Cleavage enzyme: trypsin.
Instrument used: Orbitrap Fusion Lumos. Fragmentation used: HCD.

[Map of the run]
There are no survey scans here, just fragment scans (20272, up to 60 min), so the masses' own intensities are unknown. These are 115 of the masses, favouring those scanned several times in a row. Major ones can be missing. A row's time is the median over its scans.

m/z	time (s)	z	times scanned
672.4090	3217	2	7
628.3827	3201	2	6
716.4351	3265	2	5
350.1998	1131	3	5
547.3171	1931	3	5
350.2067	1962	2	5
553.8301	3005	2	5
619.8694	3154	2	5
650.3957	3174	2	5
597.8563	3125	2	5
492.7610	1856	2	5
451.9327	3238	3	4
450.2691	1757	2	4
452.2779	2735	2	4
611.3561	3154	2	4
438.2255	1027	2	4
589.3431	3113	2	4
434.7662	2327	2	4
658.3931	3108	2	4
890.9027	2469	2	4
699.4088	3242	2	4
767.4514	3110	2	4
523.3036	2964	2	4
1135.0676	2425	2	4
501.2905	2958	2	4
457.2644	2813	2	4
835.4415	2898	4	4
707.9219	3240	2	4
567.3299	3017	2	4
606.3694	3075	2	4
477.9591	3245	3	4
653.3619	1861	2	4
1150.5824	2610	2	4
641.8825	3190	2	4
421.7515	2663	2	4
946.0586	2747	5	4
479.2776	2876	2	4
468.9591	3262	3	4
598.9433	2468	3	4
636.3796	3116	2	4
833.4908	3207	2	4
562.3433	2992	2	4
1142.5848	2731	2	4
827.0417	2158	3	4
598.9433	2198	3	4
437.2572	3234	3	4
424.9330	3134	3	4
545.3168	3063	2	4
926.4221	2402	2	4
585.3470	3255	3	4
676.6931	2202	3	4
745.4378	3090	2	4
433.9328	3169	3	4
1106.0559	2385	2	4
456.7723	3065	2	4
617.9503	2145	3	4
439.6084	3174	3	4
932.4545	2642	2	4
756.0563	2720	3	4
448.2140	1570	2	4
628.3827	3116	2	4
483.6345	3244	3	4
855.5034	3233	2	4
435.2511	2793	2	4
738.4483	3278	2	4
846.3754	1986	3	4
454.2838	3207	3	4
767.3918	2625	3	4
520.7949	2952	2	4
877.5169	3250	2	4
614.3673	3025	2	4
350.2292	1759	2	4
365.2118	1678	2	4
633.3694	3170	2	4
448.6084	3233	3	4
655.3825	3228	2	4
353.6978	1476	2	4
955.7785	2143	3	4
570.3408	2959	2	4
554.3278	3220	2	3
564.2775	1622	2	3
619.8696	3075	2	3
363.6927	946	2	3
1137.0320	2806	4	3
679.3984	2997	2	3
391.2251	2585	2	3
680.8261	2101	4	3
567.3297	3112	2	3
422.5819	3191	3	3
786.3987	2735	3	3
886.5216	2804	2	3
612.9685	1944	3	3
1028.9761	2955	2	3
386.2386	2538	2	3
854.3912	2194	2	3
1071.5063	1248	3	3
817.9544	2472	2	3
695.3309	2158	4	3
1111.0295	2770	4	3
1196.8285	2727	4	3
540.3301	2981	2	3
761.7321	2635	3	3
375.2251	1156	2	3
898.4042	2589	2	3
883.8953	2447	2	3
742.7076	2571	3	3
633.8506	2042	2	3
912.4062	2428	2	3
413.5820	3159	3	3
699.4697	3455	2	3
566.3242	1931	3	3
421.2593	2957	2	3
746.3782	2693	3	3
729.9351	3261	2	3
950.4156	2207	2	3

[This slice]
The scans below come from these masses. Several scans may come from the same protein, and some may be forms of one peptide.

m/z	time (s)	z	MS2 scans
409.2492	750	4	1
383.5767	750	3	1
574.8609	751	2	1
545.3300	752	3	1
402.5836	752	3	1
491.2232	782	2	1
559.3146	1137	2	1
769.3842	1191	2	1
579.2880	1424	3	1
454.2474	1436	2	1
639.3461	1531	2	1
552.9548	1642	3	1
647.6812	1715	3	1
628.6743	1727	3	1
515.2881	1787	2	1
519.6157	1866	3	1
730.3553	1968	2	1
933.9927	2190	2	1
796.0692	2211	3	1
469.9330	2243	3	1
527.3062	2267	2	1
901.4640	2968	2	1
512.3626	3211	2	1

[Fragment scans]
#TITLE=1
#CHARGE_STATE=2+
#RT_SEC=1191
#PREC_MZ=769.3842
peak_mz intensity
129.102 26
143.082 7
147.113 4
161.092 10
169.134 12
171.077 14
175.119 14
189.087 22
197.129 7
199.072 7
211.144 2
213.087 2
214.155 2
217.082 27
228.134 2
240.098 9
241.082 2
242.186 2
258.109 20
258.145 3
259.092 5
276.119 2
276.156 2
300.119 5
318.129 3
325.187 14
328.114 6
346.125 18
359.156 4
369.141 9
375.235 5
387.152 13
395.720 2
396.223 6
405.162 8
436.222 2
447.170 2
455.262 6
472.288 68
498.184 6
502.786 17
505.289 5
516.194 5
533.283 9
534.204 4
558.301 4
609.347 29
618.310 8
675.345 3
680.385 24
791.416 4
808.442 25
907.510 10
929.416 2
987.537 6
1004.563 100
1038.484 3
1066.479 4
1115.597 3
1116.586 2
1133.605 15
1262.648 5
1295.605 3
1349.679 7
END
Best hit: STSEEPVQAHPSIR
Confidence: almost certain
Assignments: 175.119 is y(1) | 375.235 is y(3) | 472.288 is y(4) | 609.347 is y(5) | 680.385 is y(6) | 808.442 is y(7) | 907.510 is y(8) | 1004.563 is y(9) | 502.786 is y(9)²⁺ | 1133.605 is y(10) | 1262.648 is y(11) | 1349.679 is y(12) | 675.345 is y(12)²⁺ | 189.087 is b(2) | 276.119 is b(3) | 405.162 is b(4) | 534.204 is b(5) | 929.416 is b(9) | 1066.479 is b(10) | 455.262 is y(4)-NH3 | 791.416 is y(7)-NH3 | 395.720 is y(7)-H2O²⁺ | 987.537 is y(9)-NH3 | 1115.597 is y(10)-H2O | 1116.586 is y(10)-NH3 | 558.301 is y(10)-H2O²⁺ | 171.077 is b(2)-H2O | 258.109 is b(3)-H2O | 387.152 is b(4)-H2O | 516.194 is b(5)-H2O | 161.092 is a(2) | 1038.484 is a(10) | 169.134 is PV-CO internal | 197.129 is PV internal | 199.072 is SE-H2O internal | 217.082 is SE internal | 228.134 is VQ internal | 241.082 is EE-H2O internal | 259.092 is EE internal | 300.119 is TSE-H2O internal | 318.129 is TSE internal | 325.187 is PVQ internal | 328.114 is SEE-H2O internal | 346.125 is SEE internal | 396.223 is PVQA internal | 447.170 is TSEE internal | 533.283 is PVQAH internal

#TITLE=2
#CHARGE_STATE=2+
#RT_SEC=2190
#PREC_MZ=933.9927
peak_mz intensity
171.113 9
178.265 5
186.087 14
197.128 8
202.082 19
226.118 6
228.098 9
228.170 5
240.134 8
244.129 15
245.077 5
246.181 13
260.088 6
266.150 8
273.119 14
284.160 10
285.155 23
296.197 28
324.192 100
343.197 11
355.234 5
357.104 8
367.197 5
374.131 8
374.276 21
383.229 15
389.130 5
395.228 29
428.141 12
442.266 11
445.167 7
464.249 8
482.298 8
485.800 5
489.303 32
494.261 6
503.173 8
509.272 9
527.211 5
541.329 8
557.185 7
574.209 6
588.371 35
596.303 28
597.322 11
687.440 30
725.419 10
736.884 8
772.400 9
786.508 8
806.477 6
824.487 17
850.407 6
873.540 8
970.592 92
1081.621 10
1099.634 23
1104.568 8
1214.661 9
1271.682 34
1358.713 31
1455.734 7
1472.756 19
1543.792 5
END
Best hit: [-17.0265]-QIVANSGDEPSVVVDKVK
Confidence: almost certain
Assignments: 246.181 is y(2) | 374.276 is y(3) | 489.303 is y(4) | 588.371 is y(5) | 687.440 is y(6) | 786.508 is y(7) | 873.540 is y(8) | 970.592 is y(9) | 485.800 is y(9)²⁺ | 1099.634 is y(10) | 1214.661 is y(11) | 1271.682 is y(12) | 1358.713 is y(13) | 1472.756 is y(14) | 736.884 is y(14)²⁺ | 1543.792 is y(15) | 772.400 is y(15)²⁺ | 324.192 is b(3) | 395.228 is b(4) | 509.272 is b(5) | 596.303 is b(6) | 228.170 is y(2)-H2O | 1081.621 is y(10)-H2O | 1455.734 is y(14)-NH3 | 197.128 is a(2) | 296.197 is a(3) | 171.113 is VA internal | 186.087 is AN internal | 202.082 is NS internal | 244.129 is DK internal | 245.077 is DE internal | 260.088 is SGD internal | 266.150 is PSV-H2O internal | 273.119 is ANS internal | 284.160 is PSV internal | 285.155 is VAN internal | 343.197 is VDK internal | 374.131 is NSGD internal | 383.229 is PSVV internal | 389.130 is SGDE internal | 442.266 is VVDK internal | 482.298 is PSVVV internal | 597.322 is PSVVVD internal

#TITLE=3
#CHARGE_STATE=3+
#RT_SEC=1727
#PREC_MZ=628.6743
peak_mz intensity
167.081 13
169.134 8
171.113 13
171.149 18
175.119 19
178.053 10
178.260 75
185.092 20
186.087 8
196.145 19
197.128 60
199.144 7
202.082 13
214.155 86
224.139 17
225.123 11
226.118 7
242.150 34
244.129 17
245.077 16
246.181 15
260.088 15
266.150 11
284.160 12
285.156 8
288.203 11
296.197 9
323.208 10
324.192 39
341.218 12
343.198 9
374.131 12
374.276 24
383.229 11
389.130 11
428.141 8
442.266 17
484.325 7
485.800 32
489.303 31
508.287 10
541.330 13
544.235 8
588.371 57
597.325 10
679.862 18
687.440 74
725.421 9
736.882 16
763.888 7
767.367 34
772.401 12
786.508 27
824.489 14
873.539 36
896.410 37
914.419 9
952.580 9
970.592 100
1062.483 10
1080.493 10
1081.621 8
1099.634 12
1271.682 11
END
Against scan 2, this peptide measures about 17.03 Da heavier. Shared peaks include scan 2's y(7), y(8), y(9), y(9)²⁺, y(10), y(12), y(14)²⁺ and y(15)²⁺. Moved by the same mass: that scan's b(3) to 341.218.
Best hit: QIVANSGDEPSVVVDKVK
Confidence: almost certain
Assignments: 246.181 is y(2) | 374.276 is y(3) | 489.303 is y(4) | 588.371 is y(5) | 687.440 is y(6) | 786.508 is y(7) | 873.539 is y(8) | 970.592 is y(9) | 485.800 is y(9)²⁺ | 1099.634 is y(10) | 1271.682 is y(12) | 679.862 is y(13)²⁺ | 736.882 is y(14)²⁺ | 772.401 is y(15)²⁺ | 242.150 is b(2) | 341.218 is b(3) | 914.419 is b(9) | 952.580 is y(9)-H2O | 1081.621 is y(10)-H2O | 763.888 is y(15)-NH3²⁺ | 224.139 is b(2)-H2O | 225.123 is b(2)-NH3 | 323.208 is b(3)-H2O | 324.192 is b(3)-NH3 | 508.287 is b(5)-H2O | 767.367 is b(8)-H2O | 896.410 is b(9)-H2O | 1080.493 is b(11)-H2O | 214.155 is a(2) | 167.081 is PS-H2O internal | 171.113 is VA internal | 171.149 is VV-CO internal | 185.092 is PS internal | 186.087 is AN internal | 199.144 is VV internal | 202.082 is NS internal | 244.129 is DK internal | 245.077 is DE internal | 260.088 is SGD internal | 266.150 is PSV-H2O internal | 284.160 is PSV internal | 285.156 is VAN internal | 343.198 is VDK internal | 374.131 is NSGD internal | 383.229 is PSVV internal | 389.130 is SGDE internal | 442.266 is VVDK internal | 597.325 is PSVVVD internal

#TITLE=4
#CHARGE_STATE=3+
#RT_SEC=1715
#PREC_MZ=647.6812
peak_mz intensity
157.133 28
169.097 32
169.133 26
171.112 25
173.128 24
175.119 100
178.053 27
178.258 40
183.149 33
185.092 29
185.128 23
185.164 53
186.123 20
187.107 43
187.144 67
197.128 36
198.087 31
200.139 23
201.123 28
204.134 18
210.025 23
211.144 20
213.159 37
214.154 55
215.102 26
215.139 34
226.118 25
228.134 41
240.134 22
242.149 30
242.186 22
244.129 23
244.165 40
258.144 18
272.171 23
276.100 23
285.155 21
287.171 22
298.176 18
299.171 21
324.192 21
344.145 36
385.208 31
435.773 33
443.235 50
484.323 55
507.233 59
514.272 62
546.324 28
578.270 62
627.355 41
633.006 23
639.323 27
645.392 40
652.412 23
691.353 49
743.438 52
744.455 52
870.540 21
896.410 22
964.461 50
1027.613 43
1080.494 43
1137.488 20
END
Best hit: QIVANSGDEPSVVVDKVK[+57.0215]
Confidence: about even
Assignments: 204.134 is y(1) | 546.324 is y(4) | 645.392 is y(5) | 744.455 is y(6) | 1027.613 is y(9) | 242.149 is b(2) | 186.123 is y(1)-H2O | 187.107 is y(1)-NH3 | 324.192 is b(3)-NH3 | 896.410 is b(9)-H2O | 1080.494 is b(11)-H2O | 214.154 is a(2)

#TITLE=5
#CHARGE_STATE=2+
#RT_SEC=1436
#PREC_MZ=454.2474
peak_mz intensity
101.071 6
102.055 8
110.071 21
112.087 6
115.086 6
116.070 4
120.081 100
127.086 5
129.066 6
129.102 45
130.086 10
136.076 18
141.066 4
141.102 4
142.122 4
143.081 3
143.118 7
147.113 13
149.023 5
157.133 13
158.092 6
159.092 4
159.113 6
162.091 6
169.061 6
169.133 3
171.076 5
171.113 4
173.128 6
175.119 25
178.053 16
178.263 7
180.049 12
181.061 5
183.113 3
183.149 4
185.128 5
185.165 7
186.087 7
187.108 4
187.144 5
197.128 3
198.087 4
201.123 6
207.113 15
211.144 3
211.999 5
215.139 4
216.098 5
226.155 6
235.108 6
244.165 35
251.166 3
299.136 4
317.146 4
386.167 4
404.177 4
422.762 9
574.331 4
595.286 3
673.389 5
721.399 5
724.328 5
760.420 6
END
Best hit: FSTNTLPK
Confidence: highly likely
Assignments: 147.113 is y(1) | 244.165 is y(2) | 673.389 is y(6) | 760.420 is y(7) | 235.108 is b(2) | 129.102 is y(1)-H2O | 130.086 is y(1)-NH3 | 226.155 is y(2)-H2O | 207.113 is a(2) | 299.136 is TNT-H2O internal | 317.146 is TNT internal | 404.177 is STNT internal | 120.081 is immonium F

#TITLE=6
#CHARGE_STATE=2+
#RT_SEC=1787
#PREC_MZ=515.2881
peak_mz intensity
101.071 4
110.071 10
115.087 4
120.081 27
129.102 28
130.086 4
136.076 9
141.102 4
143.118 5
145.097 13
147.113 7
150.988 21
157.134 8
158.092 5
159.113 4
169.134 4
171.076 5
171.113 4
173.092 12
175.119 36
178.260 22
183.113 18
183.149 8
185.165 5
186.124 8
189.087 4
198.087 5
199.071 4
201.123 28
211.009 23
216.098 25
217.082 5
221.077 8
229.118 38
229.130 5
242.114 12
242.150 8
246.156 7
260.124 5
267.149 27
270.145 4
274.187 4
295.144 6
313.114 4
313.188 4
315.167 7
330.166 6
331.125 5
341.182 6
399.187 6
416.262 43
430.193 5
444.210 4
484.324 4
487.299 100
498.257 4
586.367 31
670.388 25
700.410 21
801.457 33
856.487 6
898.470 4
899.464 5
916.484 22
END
Best hit: LDTNVAGLAR
Confidence: almost certain
Assignments: 175.119 is y(1) | 246.156 is y(2) | 416.262 is y(4) | 487.299 is y(5) | 586.367 is y(6) | 700.410 is y(7) | 801.457 is y(8) | 916.484 is y(9) | 229.118 is b(2) | 330.166 is b(3) | 444.210 is b(4) | 158.092 is y(1)-NH3 | 229.130 is y(2)-NH3 | 898.470 is y(9)-H2O | 899.464 is y(9)-NH3 | 201.123 is a(2) | 143.118 is VA-CO internal | 171.113 is VA internal | 189.087 is DT-CO internal | 198.087 is TN-H2O internal | 199.071 is DT-H2O internal | 216.098 is TN internal | 217.082 is DT internal | 242.150 is AGL internal | 313.114 is DTN-H2O internal | 313.188 is AGLA internal | 315.167 is TNV internal | 331.125 is DTN internal | 430.193 is DTNV internal

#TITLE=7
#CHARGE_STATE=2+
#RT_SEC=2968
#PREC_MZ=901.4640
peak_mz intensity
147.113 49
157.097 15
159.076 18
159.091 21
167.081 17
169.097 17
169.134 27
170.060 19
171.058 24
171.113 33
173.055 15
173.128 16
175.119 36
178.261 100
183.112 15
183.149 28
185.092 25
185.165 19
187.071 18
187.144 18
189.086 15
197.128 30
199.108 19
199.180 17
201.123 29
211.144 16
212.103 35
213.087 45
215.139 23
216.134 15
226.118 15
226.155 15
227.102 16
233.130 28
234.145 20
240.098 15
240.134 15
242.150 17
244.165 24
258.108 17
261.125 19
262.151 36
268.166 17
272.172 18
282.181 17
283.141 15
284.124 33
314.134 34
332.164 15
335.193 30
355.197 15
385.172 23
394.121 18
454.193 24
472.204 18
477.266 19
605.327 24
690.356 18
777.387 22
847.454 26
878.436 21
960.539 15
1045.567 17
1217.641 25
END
Best hit: TPDASIEQLLEQAATSK
Confidence: almost certain
Assignments: 147.113 is y(1) | 234.145 is y(2) | 335.193 is y(3) | 477.266 is y(5) | 605.327 is y(6) | 847.454 is y(8) | 960.539 is y(9) | 1217.641 is y(11) | 199.108 is b(2) | 314.134 is b(3) | 385.172 is b(4) | 472.204 is b(5) | 216.134 is y(2)-H2O | 454.193 is b(5)-H2O | 171.113 is a(2) | 284.124 is PDA internal

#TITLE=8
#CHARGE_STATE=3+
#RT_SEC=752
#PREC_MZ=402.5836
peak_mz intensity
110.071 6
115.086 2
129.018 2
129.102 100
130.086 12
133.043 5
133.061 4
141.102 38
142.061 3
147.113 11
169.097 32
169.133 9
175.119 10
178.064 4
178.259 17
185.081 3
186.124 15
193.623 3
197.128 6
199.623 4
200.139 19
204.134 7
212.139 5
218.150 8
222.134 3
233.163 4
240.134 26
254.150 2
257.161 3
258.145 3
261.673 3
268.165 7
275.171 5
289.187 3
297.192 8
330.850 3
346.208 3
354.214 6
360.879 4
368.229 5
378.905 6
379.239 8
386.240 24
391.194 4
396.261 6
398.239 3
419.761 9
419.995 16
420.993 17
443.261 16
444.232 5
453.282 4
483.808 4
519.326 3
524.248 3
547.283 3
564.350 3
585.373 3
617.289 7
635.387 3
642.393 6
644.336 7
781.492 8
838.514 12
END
Best hit: APAKPVAK[+57.0215]PAAK
Confidence: more likely than not
Assignments: 147.113 is y(1) | 218.150 is y(2) | 289.187 is y(3) | 386.240 is y(4) | 193.623 is y(4)²⁺ | 642.393 is y(6) | 838.514 is y(8) | 419.761 is y(8)²⁺ | 483.808 is y(9)²⁺ | 519.326 is y(10)²⁺ | 378.905 is y(11)³⁺ | 169.097 is b(2) | 240.134 is b(3) | 368.229 is b(4) | 564.350 is b(6) | 635.387 is b(7) | 129.102 is y(1)-H2O | 130.086 is y(1)-NH3 | 200.139 is y(2)-H2O | 141.102 is a(2) | 212.139 is a(3) | 268.165 is PVA internal | 297.192 is PAK internal | 354.214 is AK[+57.0215]P internal | 396.261 is AKPV internal | 453.282 is PVAK[+57.0215] internal | 379.239 is y(11)³⁺ iso1

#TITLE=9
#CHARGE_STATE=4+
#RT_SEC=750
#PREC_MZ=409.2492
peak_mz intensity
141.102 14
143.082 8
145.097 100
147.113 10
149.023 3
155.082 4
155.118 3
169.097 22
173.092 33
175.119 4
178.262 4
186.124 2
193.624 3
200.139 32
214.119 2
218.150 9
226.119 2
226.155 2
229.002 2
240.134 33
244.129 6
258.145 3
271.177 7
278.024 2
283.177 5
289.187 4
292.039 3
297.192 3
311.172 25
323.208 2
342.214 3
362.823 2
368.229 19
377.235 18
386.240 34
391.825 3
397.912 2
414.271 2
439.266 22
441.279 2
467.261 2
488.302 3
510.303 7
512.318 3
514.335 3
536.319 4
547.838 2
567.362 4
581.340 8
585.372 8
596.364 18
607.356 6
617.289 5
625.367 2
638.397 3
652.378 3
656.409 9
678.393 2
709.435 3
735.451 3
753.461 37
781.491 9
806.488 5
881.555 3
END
Best hit: TAAAKPAAAKPAAKPAAK
Confidence: almost certain
Assignments: 147.113 is y(1) | 218.150 is y(2) | 289.187 is y(3) | 145.097 is y(3)²⁺ | 386.240 is y(4) | 193.624 is y(4)²⁺ | 514.335 is y(5) | 585.372 is y(6) | 656.409 is y(7) | 753.461 is y(8) | 377.235 is y(8)²⁺ | 881.555 is y(9) | 441.279 is y(9)²⁺ | 512.318 is y(11)²⁺ | 547.838 is y(12)²⁺ | 596.364 is y(13)²⁺ | 397.912 is y(13)³⁺ | 173.092 is b(2) | 244.129 is b(3) | 200.139 is y(2)-H2O | 271.177 is y(3)-H2O | 368.229 is y(4)-H2O | 155.082 is b(2)-H2O | 226.119 is b(3)-H2O | 141.102 is PA-CO internal | 143.082 is AA internal | 169.097 is PA internal | 214.119 is AAA internal | 226.155 is KP internal | 240.134 is PAA internal | 297.192 is AKP internal | 311.172 is PAAA internal | 342.214 is AAAK internal | 439.266 is PAAAK internal | 536.319 is PAAAKP internal

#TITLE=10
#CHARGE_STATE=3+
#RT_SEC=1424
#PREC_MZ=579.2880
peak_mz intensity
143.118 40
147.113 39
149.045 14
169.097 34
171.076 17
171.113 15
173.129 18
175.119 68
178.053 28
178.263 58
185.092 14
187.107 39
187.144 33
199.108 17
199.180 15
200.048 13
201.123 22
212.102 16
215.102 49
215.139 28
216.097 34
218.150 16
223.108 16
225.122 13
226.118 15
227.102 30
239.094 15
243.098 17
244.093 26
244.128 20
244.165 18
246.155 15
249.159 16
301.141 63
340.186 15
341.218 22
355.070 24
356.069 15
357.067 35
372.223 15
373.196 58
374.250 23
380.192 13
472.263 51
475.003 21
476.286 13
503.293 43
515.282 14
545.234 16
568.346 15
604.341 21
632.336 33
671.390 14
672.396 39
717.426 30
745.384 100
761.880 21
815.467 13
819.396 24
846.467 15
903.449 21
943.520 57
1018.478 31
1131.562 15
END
Best hit: VDFDKIDSAP[+15.9949]EEKAR
Confidence: highly likely
Assignments: 175.119 is y(1) | 246.155 is y(2) | 374.250 is y(3) | 503.293 is y(4) | 632.336 is y(5) | 745.384 is y(6) | 373.196 is y(6)²⁺ | 903.449 is y(8) | 1018.478 is y(9) | 1131.562 is y(10) | 215.102 is b(2) | 187.107 is a(2)

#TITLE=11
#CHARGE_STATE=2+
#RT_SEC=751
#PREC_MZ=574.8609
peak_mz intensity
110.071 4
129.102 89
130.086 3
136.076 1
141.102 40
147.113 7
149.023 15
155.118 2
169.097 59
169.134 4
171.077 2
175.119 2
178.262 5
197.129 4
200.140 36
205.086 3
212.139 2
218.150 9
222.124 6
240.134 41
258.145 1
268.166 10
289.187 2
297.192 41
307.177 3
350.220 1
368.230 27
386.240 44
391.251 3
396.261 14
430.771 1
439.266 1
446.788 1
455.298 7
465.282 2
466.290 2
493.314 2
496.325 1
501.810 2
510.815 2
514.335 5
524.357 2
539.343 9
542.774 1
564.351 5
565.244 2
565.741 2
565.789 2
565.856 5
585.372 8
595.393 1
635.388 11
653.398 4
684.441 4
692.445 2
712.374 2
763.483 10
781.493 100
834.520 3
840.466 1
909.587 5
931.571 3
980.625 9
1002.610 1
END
Best hit: APAKPVAKPAAK
Confidence: almost certain
Assignments: 147.113 is y(1) | 218.150 is y(2) | 289.187 is y(3) | 386.240 is y(4) | 514.335 is y(5) | 585.372 is y(6) | 684.441 is y(7) | 781.493 is y(8) | 391.251 is y(8)²⁺ | 909.587 is y(9) | 455.298 is y(9)²⁺ | 980.625 is y(10) | 539.343 is y(11)²⁺ | 169.097 is b(2) | 240.134 is b(3) | 368.230 is b(4) | 465.282 is b(5) | 564.351 is b(6) | 635.388 is b(7) | 763.483 is b(8) | 430.771 is b(9)²⁺ | 931.571 is b(10) | 466.290 is b(10)²⁺ | 1002.610 is b(11) | 501.810 is b(11)²⁺ | 129.102 is y(1)-H2O | 130.086 is y(1)-NH3 | 200.140 is y(2)-H2O | 446.788 is y(9)-NH3²⁺ | 222.124 is b(3)-H2O | 350.220 is b(4)-H2O | 141.102 is a(2) | 212.139 is a(3) | 565.856 is p-H2O²⁺ | 169.134 is PV-CO internal | 197.129 is PV internal | 268.166 is PVA internal | 297.192 is PAK internal | 396.261 is AKPV internal | 493.314 is PAKPV internal

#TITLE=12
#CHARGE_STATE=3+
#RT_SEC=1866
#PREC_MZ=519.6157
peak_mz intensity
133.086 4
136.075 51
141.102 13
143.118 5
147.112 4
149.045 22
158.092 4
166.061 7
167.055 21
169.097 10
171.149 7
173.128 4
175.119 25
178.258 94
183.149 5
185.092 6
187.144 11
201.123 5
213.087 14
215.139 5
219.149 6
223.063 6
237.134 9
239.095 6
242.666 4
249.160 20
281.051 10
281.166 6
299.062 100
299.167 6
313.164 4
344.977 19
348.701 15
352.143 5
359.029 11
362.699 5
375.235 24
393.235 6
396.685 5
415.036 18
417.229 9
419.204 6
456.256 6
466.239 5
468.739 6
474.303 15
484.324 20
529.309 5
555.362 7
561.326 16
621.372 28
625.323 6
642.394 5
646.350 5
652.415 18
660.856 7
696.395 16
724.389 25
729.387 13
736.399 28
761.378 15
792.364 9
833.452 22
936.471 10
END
Best hit: VHRPAYPDFVSIR
Confidence: almost certain
Assignments: 175.119 is y(1) | 375.235 is y(3) | 474.303 is y(4) | 621.372 is y(5) | 736.399 is y(6) | 833.452 is y(7) | 417.229 is y(7)²⁺ | 660.856 is y(11)²⁺ | 729.387 is y(12)²⁺ | 237.134 is b(2) | 393.235 is b(3) | 561.326 is b(5) | 281.166 is b(5)²⁺ | 724.389 is b(6) | 362.699 is b(6)²⁺ | 936.471 is b(8) | 468.739 is b(8)²⁺ | 158.092 is y(1)-NH3 | 696.395 is a(6) | 136.075 is immonium Y

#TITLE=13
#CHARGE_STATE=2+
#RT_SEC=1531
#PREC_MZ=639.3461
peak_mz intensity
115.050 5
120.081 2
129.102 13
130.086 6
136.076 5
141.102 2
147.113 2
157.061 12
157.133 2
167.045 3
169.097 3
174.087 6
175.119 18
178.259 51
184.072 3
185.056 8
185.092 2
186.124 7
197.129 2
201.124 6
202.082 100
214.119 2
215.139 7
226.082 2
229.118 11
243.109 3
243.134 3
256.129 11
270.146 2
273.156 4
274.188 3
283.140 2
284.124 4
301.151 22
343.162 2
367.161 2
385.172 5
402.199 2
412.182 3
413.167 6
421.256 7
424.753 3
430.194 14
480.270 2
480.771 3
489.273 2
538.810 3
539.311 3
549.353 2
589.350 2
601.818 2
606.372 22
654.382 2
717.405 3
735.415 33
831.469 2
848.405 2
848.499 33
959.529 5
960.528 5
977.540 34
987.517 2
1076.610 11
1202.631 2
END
Best hit: SNVEIEGKFVR
Confidence: almost certain
Assignments: 175.119 is y(1) | 274.188 is y(2) | 421.256 is y(3) | 549.353 is y(4) | 606.372 is y(5) | 735.415 is y(6) | 848.499 is y(7) | 424.753 is y(7)²⁺ | 977.540 is y(8) | 489.273 is y(8)²⁺ | 1076.610 is y(9) | 538.810 is y(9)²⁺ | 202.082 is b(2) | 301.151 is b(3) | 430.194 is b(4) | 589.350 is y(5)-NH3 | 717.405 is y(6)-H2O | 831.469 is y(7)-NH3 | 959.529 is y(8)-H2O | 480.270 is y(8)-H2O²⁺ | 184.072 is b(2)-H2O | 185.056 is b(2)-NH3 | 283.140 is b(3)-H2O | 284.124 is b(3)-NH3 | 412.182 is b(4)-H2O | 413.167 is b(4)-NH3 | 174.087 is a(2) | 273.156 is a(3) | 402.199 is a(4) | 186.124 is GK internal | 201.124 is VE-CO internal | 214.119 is NV internal | 215.139 is EI-CO internal | 229.118 is VE internal | 243.134 is EI internal | 343.162 is NVE internal | 120.081 is immonium F | 539.311 is y(9)²⁺ iso1 | 960.528 is y(8)-H2O iso1

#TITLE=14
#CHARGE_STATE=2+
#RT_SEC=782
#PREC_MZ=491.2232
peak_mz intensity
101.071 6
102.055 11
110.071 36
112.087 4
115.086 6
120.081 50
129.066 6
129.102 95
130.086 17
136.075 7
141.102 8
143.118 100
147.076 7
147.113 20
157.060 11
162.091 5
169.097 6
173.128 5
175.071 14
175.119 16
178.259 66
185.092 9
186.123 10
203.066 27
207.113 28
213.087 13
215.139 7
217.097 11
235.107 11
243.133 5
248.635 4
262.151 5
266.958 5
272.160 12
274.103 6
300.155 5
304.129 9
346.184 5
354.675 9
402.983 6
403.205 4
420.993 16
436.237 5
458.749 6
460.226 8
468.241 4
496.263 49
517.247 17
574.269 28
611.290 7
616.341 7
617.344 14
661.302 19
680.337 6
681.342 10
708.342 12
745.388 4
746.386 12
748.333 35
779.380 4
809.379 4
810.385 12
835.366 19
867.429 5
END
Best hit: SDAPDPHSR
Confidence: almost certain
Assignments: 175.119 is y(1) | 262.151 is y(2) | 496.263 is y(4) | 248.635 is y(4)²⁺ | 611.290 is y(5) | 708.342 is y(6) | 354.675 is y(6)²⁺ | 779.380 is y(7) | 203.066 is b(2) | 274.103 is b(3) | 175.071 is a(2) | 110.071 is immonium H | 112.087 is immonium R-NH3

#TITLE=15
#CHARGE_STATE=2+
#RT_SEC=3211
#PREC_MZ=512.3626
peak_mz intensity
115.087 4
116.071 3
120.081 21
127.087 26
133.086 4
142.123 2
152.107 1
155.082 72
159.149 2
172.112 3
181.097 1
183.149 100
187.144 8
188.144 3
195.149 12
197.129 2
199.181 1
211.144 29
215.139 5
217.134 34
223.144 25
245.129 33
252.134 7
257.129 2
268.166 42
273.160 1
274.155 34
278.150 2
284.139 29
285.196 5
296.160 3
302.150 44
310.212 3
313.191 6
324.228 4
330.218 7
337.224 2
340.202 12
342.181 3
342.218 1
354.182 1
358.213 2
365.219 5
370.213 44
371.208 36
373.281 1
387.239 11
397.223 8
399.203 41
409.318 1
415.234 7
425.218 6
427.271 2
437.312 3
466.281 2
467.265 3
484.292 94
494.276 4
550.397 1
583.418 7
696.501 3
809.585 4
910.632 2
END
Best hit: LTILPLLLK
Confidence: highly likely
Assignments: 373.281 is y(3) | 583.418 is y(5) | 696.501 is y(6) | 809.585 is y(7) | 910.632 is y(8) | 215.139 is b(2) | 197.129 is b(2)-H2O | 310.212 is b(3)-H2O | 187.144 is a(2)

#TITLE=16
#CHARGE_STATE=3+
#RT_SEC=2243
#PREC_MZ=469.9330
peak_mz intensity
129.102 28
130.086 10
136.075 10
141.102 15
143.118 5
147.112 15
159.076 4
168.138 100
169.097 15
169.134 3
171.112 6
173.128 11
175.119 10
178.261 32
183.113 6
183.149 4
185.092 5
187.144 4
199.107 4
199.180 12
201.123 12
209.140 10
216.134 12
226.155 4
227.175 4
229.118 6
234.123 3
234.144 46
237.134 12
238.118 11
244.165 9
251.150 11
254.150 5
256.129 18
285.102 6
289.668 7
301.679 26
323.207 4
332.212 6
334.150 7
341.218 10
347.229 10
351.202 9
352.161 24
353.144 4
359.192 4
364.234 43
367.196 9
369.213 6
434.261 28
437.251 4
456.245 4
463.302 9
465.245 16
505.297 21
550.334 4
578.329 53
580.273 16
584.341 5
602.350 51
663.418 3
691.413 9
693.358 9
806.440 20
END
Best hit: IIHVDIDPASISK
Confidence: almost certain
Assignments: 147.112 is y(1) | 234.144 is y(2) | 347.229 is y(3) | 434.261 is y(4) | 505.297 is y(5) | 602.350 is y(6) | 301.679 is y(6)²⁺ | 359.192 is y(7)²⁺ | 227.175 is b(2) | 364.234 is b(3) | 463.302 is b(4) | 578.329 is b(5) | 289.668 is b(5)²⁺ | 691.413 is b(6) | 806.440 is b(7) | 129.102 is y(1)-H2O | 130.086 is y(1)-NH3 | 216.134 is y(2)-H2O | 584.341 is y(6)-H2O | 199.180 is a(2) | 550.334 is a(5) | 663.418 is a(6) | 141.102 is PA-CO internal | 159.076 is AS internal | 169.097 is PA internal | 173.128 is SI-CO internal | 183.113 is SI-H2O internal | 201.123 is SI internal | 209.140 is HV-CO internal | 229.118 is DI internal | 237.134 is HV internal | 238.118 is PAS-H2O internal | 251.150 is IH internal | 256.129 is PAS internal | 352.161 is HVD internal | 369.213 is PASI internal | 456.245 is PASIS internal | 465.245 is IHVD internal

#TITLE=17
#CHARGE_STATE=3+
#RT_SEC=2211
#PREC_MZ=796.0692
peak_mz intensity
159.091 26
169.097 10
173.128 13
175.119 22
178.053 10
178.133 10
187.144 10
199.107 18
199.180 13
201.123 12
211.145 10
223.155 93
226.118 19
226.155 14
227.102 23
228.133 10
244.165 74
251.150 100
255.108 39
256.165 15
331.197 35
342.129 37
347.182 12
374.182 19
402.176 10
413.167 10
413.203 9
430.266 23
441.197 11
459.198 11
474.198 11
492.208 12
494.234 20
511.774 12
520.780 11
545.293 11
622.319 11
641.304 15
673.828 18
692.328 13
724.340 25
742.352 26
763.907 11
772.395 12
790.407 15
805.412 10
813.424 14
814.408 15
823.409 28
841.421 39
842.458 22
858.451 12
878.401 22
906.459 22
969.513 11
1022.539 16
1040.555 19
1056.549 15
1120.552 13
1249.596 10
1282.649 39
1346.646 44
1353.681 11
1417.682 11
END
Best hit: HLNEFTVKAPEDVTLM[+15.9949]DVSPK
Confidence: almost certain
Assignments: 244.165 is y(2) | 331.197 is y(3) | 430.266 is y(4) | 545.293 is y(5) | 692.328 is y(6) | 805.412 is y(7) | 906.459 is y(8) | 1120.552 is y(10) | 1249.596 is y(11) | 1346.646 is y(12) | 673.828 is y(12)²⁺ | 1417.682 is y(13) | 251.150 is b(2) | 494.234 is b(4) | 641.304 is b(5) | 742.352 is b(6) | 841.421 is b(7) | 969.513 is b(8) | 1040.555 is b(9) | 520.780 is b(9)²⁺ | 226.155 is y(2)-H2O | 842.458 is y(8)-CH4SO | 1282.649 is y(12)-CH4SO | 1353.681 is y(13)-CH4SO | 814.408 is y(15)-NH3²⁺ | 347.182 is b(3)-H2O | 724.340 is b(6)-H2O | 823.409 is b(7)-H2O | 1022.539 is b(9)-H2O | 511.774 is b(9)-H2O²⁺ | 223.155 is a(2) | 813.424 is a(7) | 169.097 is AP internal | 173.128 is TV-CO internal | 199.107 is PE-CO internal | 201.123 is TV internal | 227.102 is PE internal | 228.133 is LN internal | 342.129 is PED internal | 413.167 is APED internal | 441.197 is PEDV internal | 492.208 is NEFT internal

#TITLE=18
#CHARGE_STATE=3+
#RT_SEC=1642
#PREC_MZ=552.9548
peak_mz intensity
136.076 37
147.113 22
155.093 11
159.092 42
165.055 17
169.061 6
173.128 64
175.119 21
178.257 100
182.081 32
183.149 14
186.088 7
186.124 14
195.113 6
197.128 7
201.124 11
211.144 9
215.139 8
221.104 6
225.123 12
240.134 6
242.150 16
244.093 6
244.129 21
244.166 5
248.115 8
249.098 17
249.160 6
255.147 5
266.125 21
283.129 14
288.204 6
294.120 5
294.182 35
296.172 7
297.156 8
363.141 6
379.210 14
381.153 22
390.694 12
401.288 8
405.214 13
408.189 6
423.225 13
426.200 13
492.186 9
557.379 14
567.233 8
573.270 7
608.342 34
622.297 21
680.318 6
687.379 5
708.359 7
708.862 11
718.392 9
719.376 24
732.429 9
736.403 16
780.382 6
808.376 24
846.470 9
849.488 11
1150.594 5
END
Best hit: AGHINQ[+0.9840]DLARYELR
Confidence: about even
Close rivals: AGHIN[+0.9840]QDLARYELR, less likely
Assignments, assuming the first: 175.119 is y(1) | 288.204 is y(2) | 266.125 is b(3) | 379.210 is b(4) | 622.297 is b(6) | 248.115 is b(3)-H2O | 136.076 is immonium Y

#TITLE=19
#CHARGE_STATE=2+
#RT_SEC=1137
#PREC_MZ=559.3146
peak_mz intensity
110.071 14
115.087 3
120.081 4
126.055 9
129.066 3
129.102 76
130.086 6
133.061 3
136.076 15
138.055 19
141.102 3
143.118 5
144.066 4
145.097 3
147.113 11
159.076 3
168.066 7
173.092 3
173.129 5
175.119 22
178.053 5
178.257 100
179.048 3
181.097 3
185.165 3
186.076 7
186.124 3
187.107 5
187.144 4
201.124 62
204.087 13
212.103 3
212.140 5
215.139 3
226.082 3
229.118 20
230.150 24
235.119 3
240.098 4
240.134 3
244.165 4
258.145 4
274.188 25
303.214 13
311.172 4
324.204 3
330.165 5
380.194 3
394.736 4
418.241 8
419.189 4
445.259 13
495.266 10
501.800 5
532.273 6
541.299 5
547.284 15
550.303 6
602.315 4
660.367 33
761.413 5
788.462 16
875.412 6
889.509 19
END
Best hit: DITKLEDRK
Confidence: almost certain
Assignments: 147.113 is y(1) | 303.214 is y(2) | 418.241 is y(3) | 547.284 is y(4) | 660.367 is y(5) | 788.462 is y(6) | 394.736 is y(6)²⁺ | 889.509 is y(7) | 445.259 is y(7)²⁺ | 501.800 is y(8)²⁺ | 229.118 is b(2) | 330.165 is b(3) | 129.102 is y(1)-H2O | 130.086 is y(1)-NH3 | 201.124 is a(2)

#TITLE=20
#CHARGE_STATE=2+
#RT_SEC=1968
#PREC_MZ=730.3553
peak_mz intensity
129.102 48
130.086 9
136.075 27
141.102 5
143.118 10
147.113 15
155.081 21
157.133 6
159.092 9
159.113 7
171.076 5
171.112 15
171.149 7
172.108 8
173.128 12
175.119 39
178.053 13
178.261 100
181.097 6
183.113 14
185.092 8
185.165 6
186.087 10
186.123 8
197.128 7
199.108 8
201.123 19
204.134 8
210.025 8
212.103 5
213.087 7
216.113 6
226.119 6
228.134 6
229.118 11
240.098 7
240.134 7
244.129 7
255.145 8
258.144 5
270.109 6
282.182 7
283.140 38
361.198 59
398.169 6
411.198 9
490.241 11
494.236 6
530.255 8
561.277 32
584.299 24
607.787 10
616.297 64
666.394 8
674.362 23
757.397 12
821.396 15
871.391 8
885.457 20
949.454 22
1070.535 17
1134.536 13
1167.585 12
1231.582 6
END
Best hit: IDPGQQM[+15.9949]IAEWR
Confidence: almost certain
Assignments: 175.119 is y(1) | 361.198 is y(2) | 490.241 is y(3) | 561.277 is y(4) | 674.362 is y(5) | 821.396 is y(6) | 411.198 is y(6)²⁺ | 949.454 is y(7) | 1134.536 is y(9) | 1231.582 is y(10) | 616.297 is y(10)²⁺ | 229.118 is b(2) | 757.397 is y(6)-CH4SO | 885.457 is y(7)-CH4SO | 530.255 is y(8)-H2O²⁺ | 1070.535 is y(9)-CH4SO | 1167.585 is y(10)-CH4SO | 584.299 is y(10)-CH4SO²⁺ | 607.787 is y(10)-NH3²⁺ | 201.123 is a(2) | 270.109 is DPG internal | 283.140 is PGQ internal | 398.169 is DPGQ internal | 159.092 is immonium W

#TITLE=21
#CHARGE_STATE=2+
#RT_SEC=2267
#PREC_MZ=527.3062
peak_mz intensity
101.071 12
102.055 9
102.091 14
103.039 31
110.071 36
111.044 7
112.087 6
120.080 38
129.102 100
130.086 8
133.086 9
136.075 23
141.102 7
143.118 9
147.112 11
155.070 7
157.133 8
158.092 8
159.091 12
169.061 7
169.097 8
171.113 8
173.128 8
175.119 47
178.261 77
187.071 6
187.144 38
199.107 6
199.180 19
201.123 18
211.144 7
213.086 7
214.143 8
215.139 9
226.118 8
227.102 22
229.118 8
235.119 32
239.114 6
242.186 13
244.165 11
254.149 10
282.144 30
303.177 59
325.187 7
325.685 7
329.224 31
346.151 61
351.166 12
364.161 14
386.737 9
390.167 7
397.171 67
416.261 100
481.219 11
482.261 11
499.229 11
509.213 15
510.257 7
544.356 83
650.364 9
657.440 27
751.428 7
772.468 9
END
Best hit: [-17.0265]-QGLDIKLGAR
Confidence: almost certain
Assignments: 175.119 is y(1) | 303.177 is y(3) | 416.261 is y(4) | 544.356 is y(5) | 657.440 is y(6) | 329.224 is y(6)²⁺ | 772.468 is y(7) | 386.737 is y(7)²⁺ | 169.061 is b(2) | 282.144 is b(3) | 397.171 is b(4) | 510.257 is b(5) | 751.428 is b(7) | 158.092 is y(1)-NH3 | 254.149 is a(3) | 482.261 is a(5) | 101.071 is immonium Q | 112.087 is immonium R-NH3

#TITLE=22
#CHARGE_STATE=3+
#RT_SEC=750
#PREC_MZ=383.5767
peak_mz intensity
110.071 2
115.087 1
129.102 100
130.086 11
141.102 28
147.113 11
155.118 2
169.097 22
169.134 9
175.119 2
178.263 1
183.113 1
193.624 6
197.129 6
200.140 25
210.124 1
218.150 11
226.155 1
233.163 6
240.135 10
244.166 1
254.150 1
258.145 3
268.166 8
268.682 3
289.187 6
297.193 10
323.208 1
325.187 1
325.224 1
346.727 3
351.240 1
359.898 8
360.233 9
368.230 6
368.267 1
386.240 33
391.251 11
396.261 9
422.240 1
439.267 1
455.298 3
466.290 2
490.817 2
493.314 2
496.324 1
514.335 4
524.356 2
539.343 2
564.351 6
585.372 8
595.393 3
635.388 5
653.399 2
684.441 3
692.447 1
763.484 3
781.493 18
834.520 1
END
Same neutral mass as scan 11, at another charge and at about the same time. Recurring here: scan 11's y(4), y(5), y(6), y(7), y(8), y(8)²⁺, y(9)²⁺ and y(11)²⁺.
Best hit: APAKPVAKPAAK
Confidence: almost certain
Assignments: 147.113 is y(1) | 218.150 is y(2) | 289.187 is y(3) | 386.240 is y(4) | 193.624 is y(4)²⁺ | 514.335 is y(5) | 585.372 is y(6) | 684.441 is y(7) | 781.493 is y(8) | 391.251 is y(8)²⁺ | 455.298 is y(9)²⁺ | 490.817 is y(10)²⁺ | 539.343 is y(11)²⁺ | 359.898 is y(11)³⁺ | 169.097 is b(2) | 240.135 is b(3) | 368.230 is b(4) | 564.351 is b(6) | 635.388 is b(7) | 763.484 is b(8) | 466.290 is b(10)²⁺ | 129.102 is y(1)-H2O | 130.086 is y(1)-NH3 | 200.140 is y(2)-H2O | 141.102 is a(2) | 169.134 is PV-CO internal | 197.129 is PV internal | 226.155 is KP internal | 268.166 is PVA internal | 297.193 is PAK internal | 325.224 is KPV internal | 396.261 is AKPV internal | 493.314 is PAKPV internal | 360.233 is y(11)³⁺ iso1

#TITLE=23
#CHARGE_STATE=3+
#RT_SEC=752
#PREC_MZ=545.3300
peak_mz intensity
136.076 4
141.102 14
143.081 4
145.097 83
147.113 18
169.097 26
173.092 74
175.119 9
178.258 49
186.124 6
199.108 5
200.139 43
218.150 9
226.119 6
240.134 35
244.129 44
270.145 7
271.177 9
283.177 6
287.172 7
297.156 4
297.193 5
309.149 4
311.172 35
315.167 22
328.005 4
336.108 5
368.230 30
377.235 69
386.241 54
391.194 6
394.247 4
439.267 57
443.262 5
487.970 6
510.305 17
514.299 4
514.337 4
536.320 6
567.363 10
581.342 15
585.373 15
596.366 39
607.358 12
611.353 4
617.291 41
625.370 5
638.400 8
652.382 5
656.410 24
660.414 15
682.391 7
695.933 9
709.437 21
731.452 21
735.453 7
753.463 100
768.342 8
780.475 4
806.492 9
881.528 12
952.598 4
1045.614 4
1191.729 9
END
Same neutral mass as scan 9, in a different charge state and at about the same time. Shared peaks include that scan's y(3)²⁺, y(4), y(5), y(6), y(7), y(8), y(8)²⁺ and y(13)²⁺.
Best hit: TAAAKPAAAKPAAKPAAK
Confidence: almost certain
Assignments: 147.113 is y(1) | 218.150 is y(2) | 145.097 is y(3)²⁺ | 386.241 is y(4) | 514.337 is y(5) | 585.373 is y(6) | 656.410 is y(7) | 753.463 is y(8) | 377.235 is y(8)²⁺ | 952.598 is y(10) | 1191.729 is y(13) | 596.366 is y(13)²⁺ | 660.414 is y(14)²⁺ | 695.933 is y(15)²⁺ | 731.452 is y(16)²⁺ | 487.970 is y(16)³⁺ | 173.092 is b(2) | 244.129 is b(3) | 315.167 is b(4) | 443.262 is b(5) | 611.353 is b(7) | 682.391 is b(8) | 881.528 is b(10) | 200.139 is y(2)-H2O | 271.177 is y(3)-H2O | 368.230 is y(4)-H2O | 226.119 is b(3)-H2O | 297.156 is b(4)-H2O | 287.172 is a(4) | 141.102 is PA-CO internal | 143.081 is AA internal | 169.097 is PA internal | 240.134 is PAA internal | 297.193 is AKP internal | 311.172 is PAAA internal | 439.267 is PAAAK internal | 536.320 is PAAAKP internal

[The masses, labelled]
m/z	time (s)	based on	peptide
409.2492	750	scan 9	TAAAKPAAAKPAAKPAAK
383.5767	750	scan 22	APAKPVAKPAAK
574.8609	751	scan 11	APAKPVAKPAAK
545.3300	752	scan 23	TAAAKPAAAKPAAKPAAK
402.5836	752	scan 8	APAKPVAK[+57.0215]PAAK (uncertain)
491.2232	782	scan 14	SDAPDPHSR
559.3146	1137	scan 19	DITKLEDRK
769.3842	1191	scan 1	STSEEPVQAHPSIR
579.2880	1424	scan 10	VDFDKIDSAP[+15.9949]EEKAR
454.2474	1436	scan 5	FSTNTLPK
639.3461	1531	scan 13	SNVEIEGKFVR
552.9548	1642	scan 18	AGHINQ[+0.9840]DLARYELR (only a guess)
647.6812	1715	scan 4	QIVANSGDEPSVVVDKVK[+57.0215] (only a guess)
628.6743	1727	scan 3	QIVANSGDEPSVVVDKVK
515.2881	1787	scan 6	LDTNVAGLAR
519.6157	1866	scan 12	VHRPAYPDFVSIR
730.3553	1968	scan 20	IDPGQQM[+15.9949]IAEWR
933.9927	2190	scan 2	[-17.0265]-QIVANSGDEPSVVVDKVK
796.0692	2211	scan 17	HLNEFTVKAPEDVTLM[+15.9949]DVSPK
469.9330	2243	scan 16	IIHVDIDPASISK
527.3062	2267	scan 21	[-17.0265]-QGLDIKLGAR
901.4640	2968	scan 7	TPDASIEQLLEQAATSK
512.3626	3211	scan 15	LTILPLLLK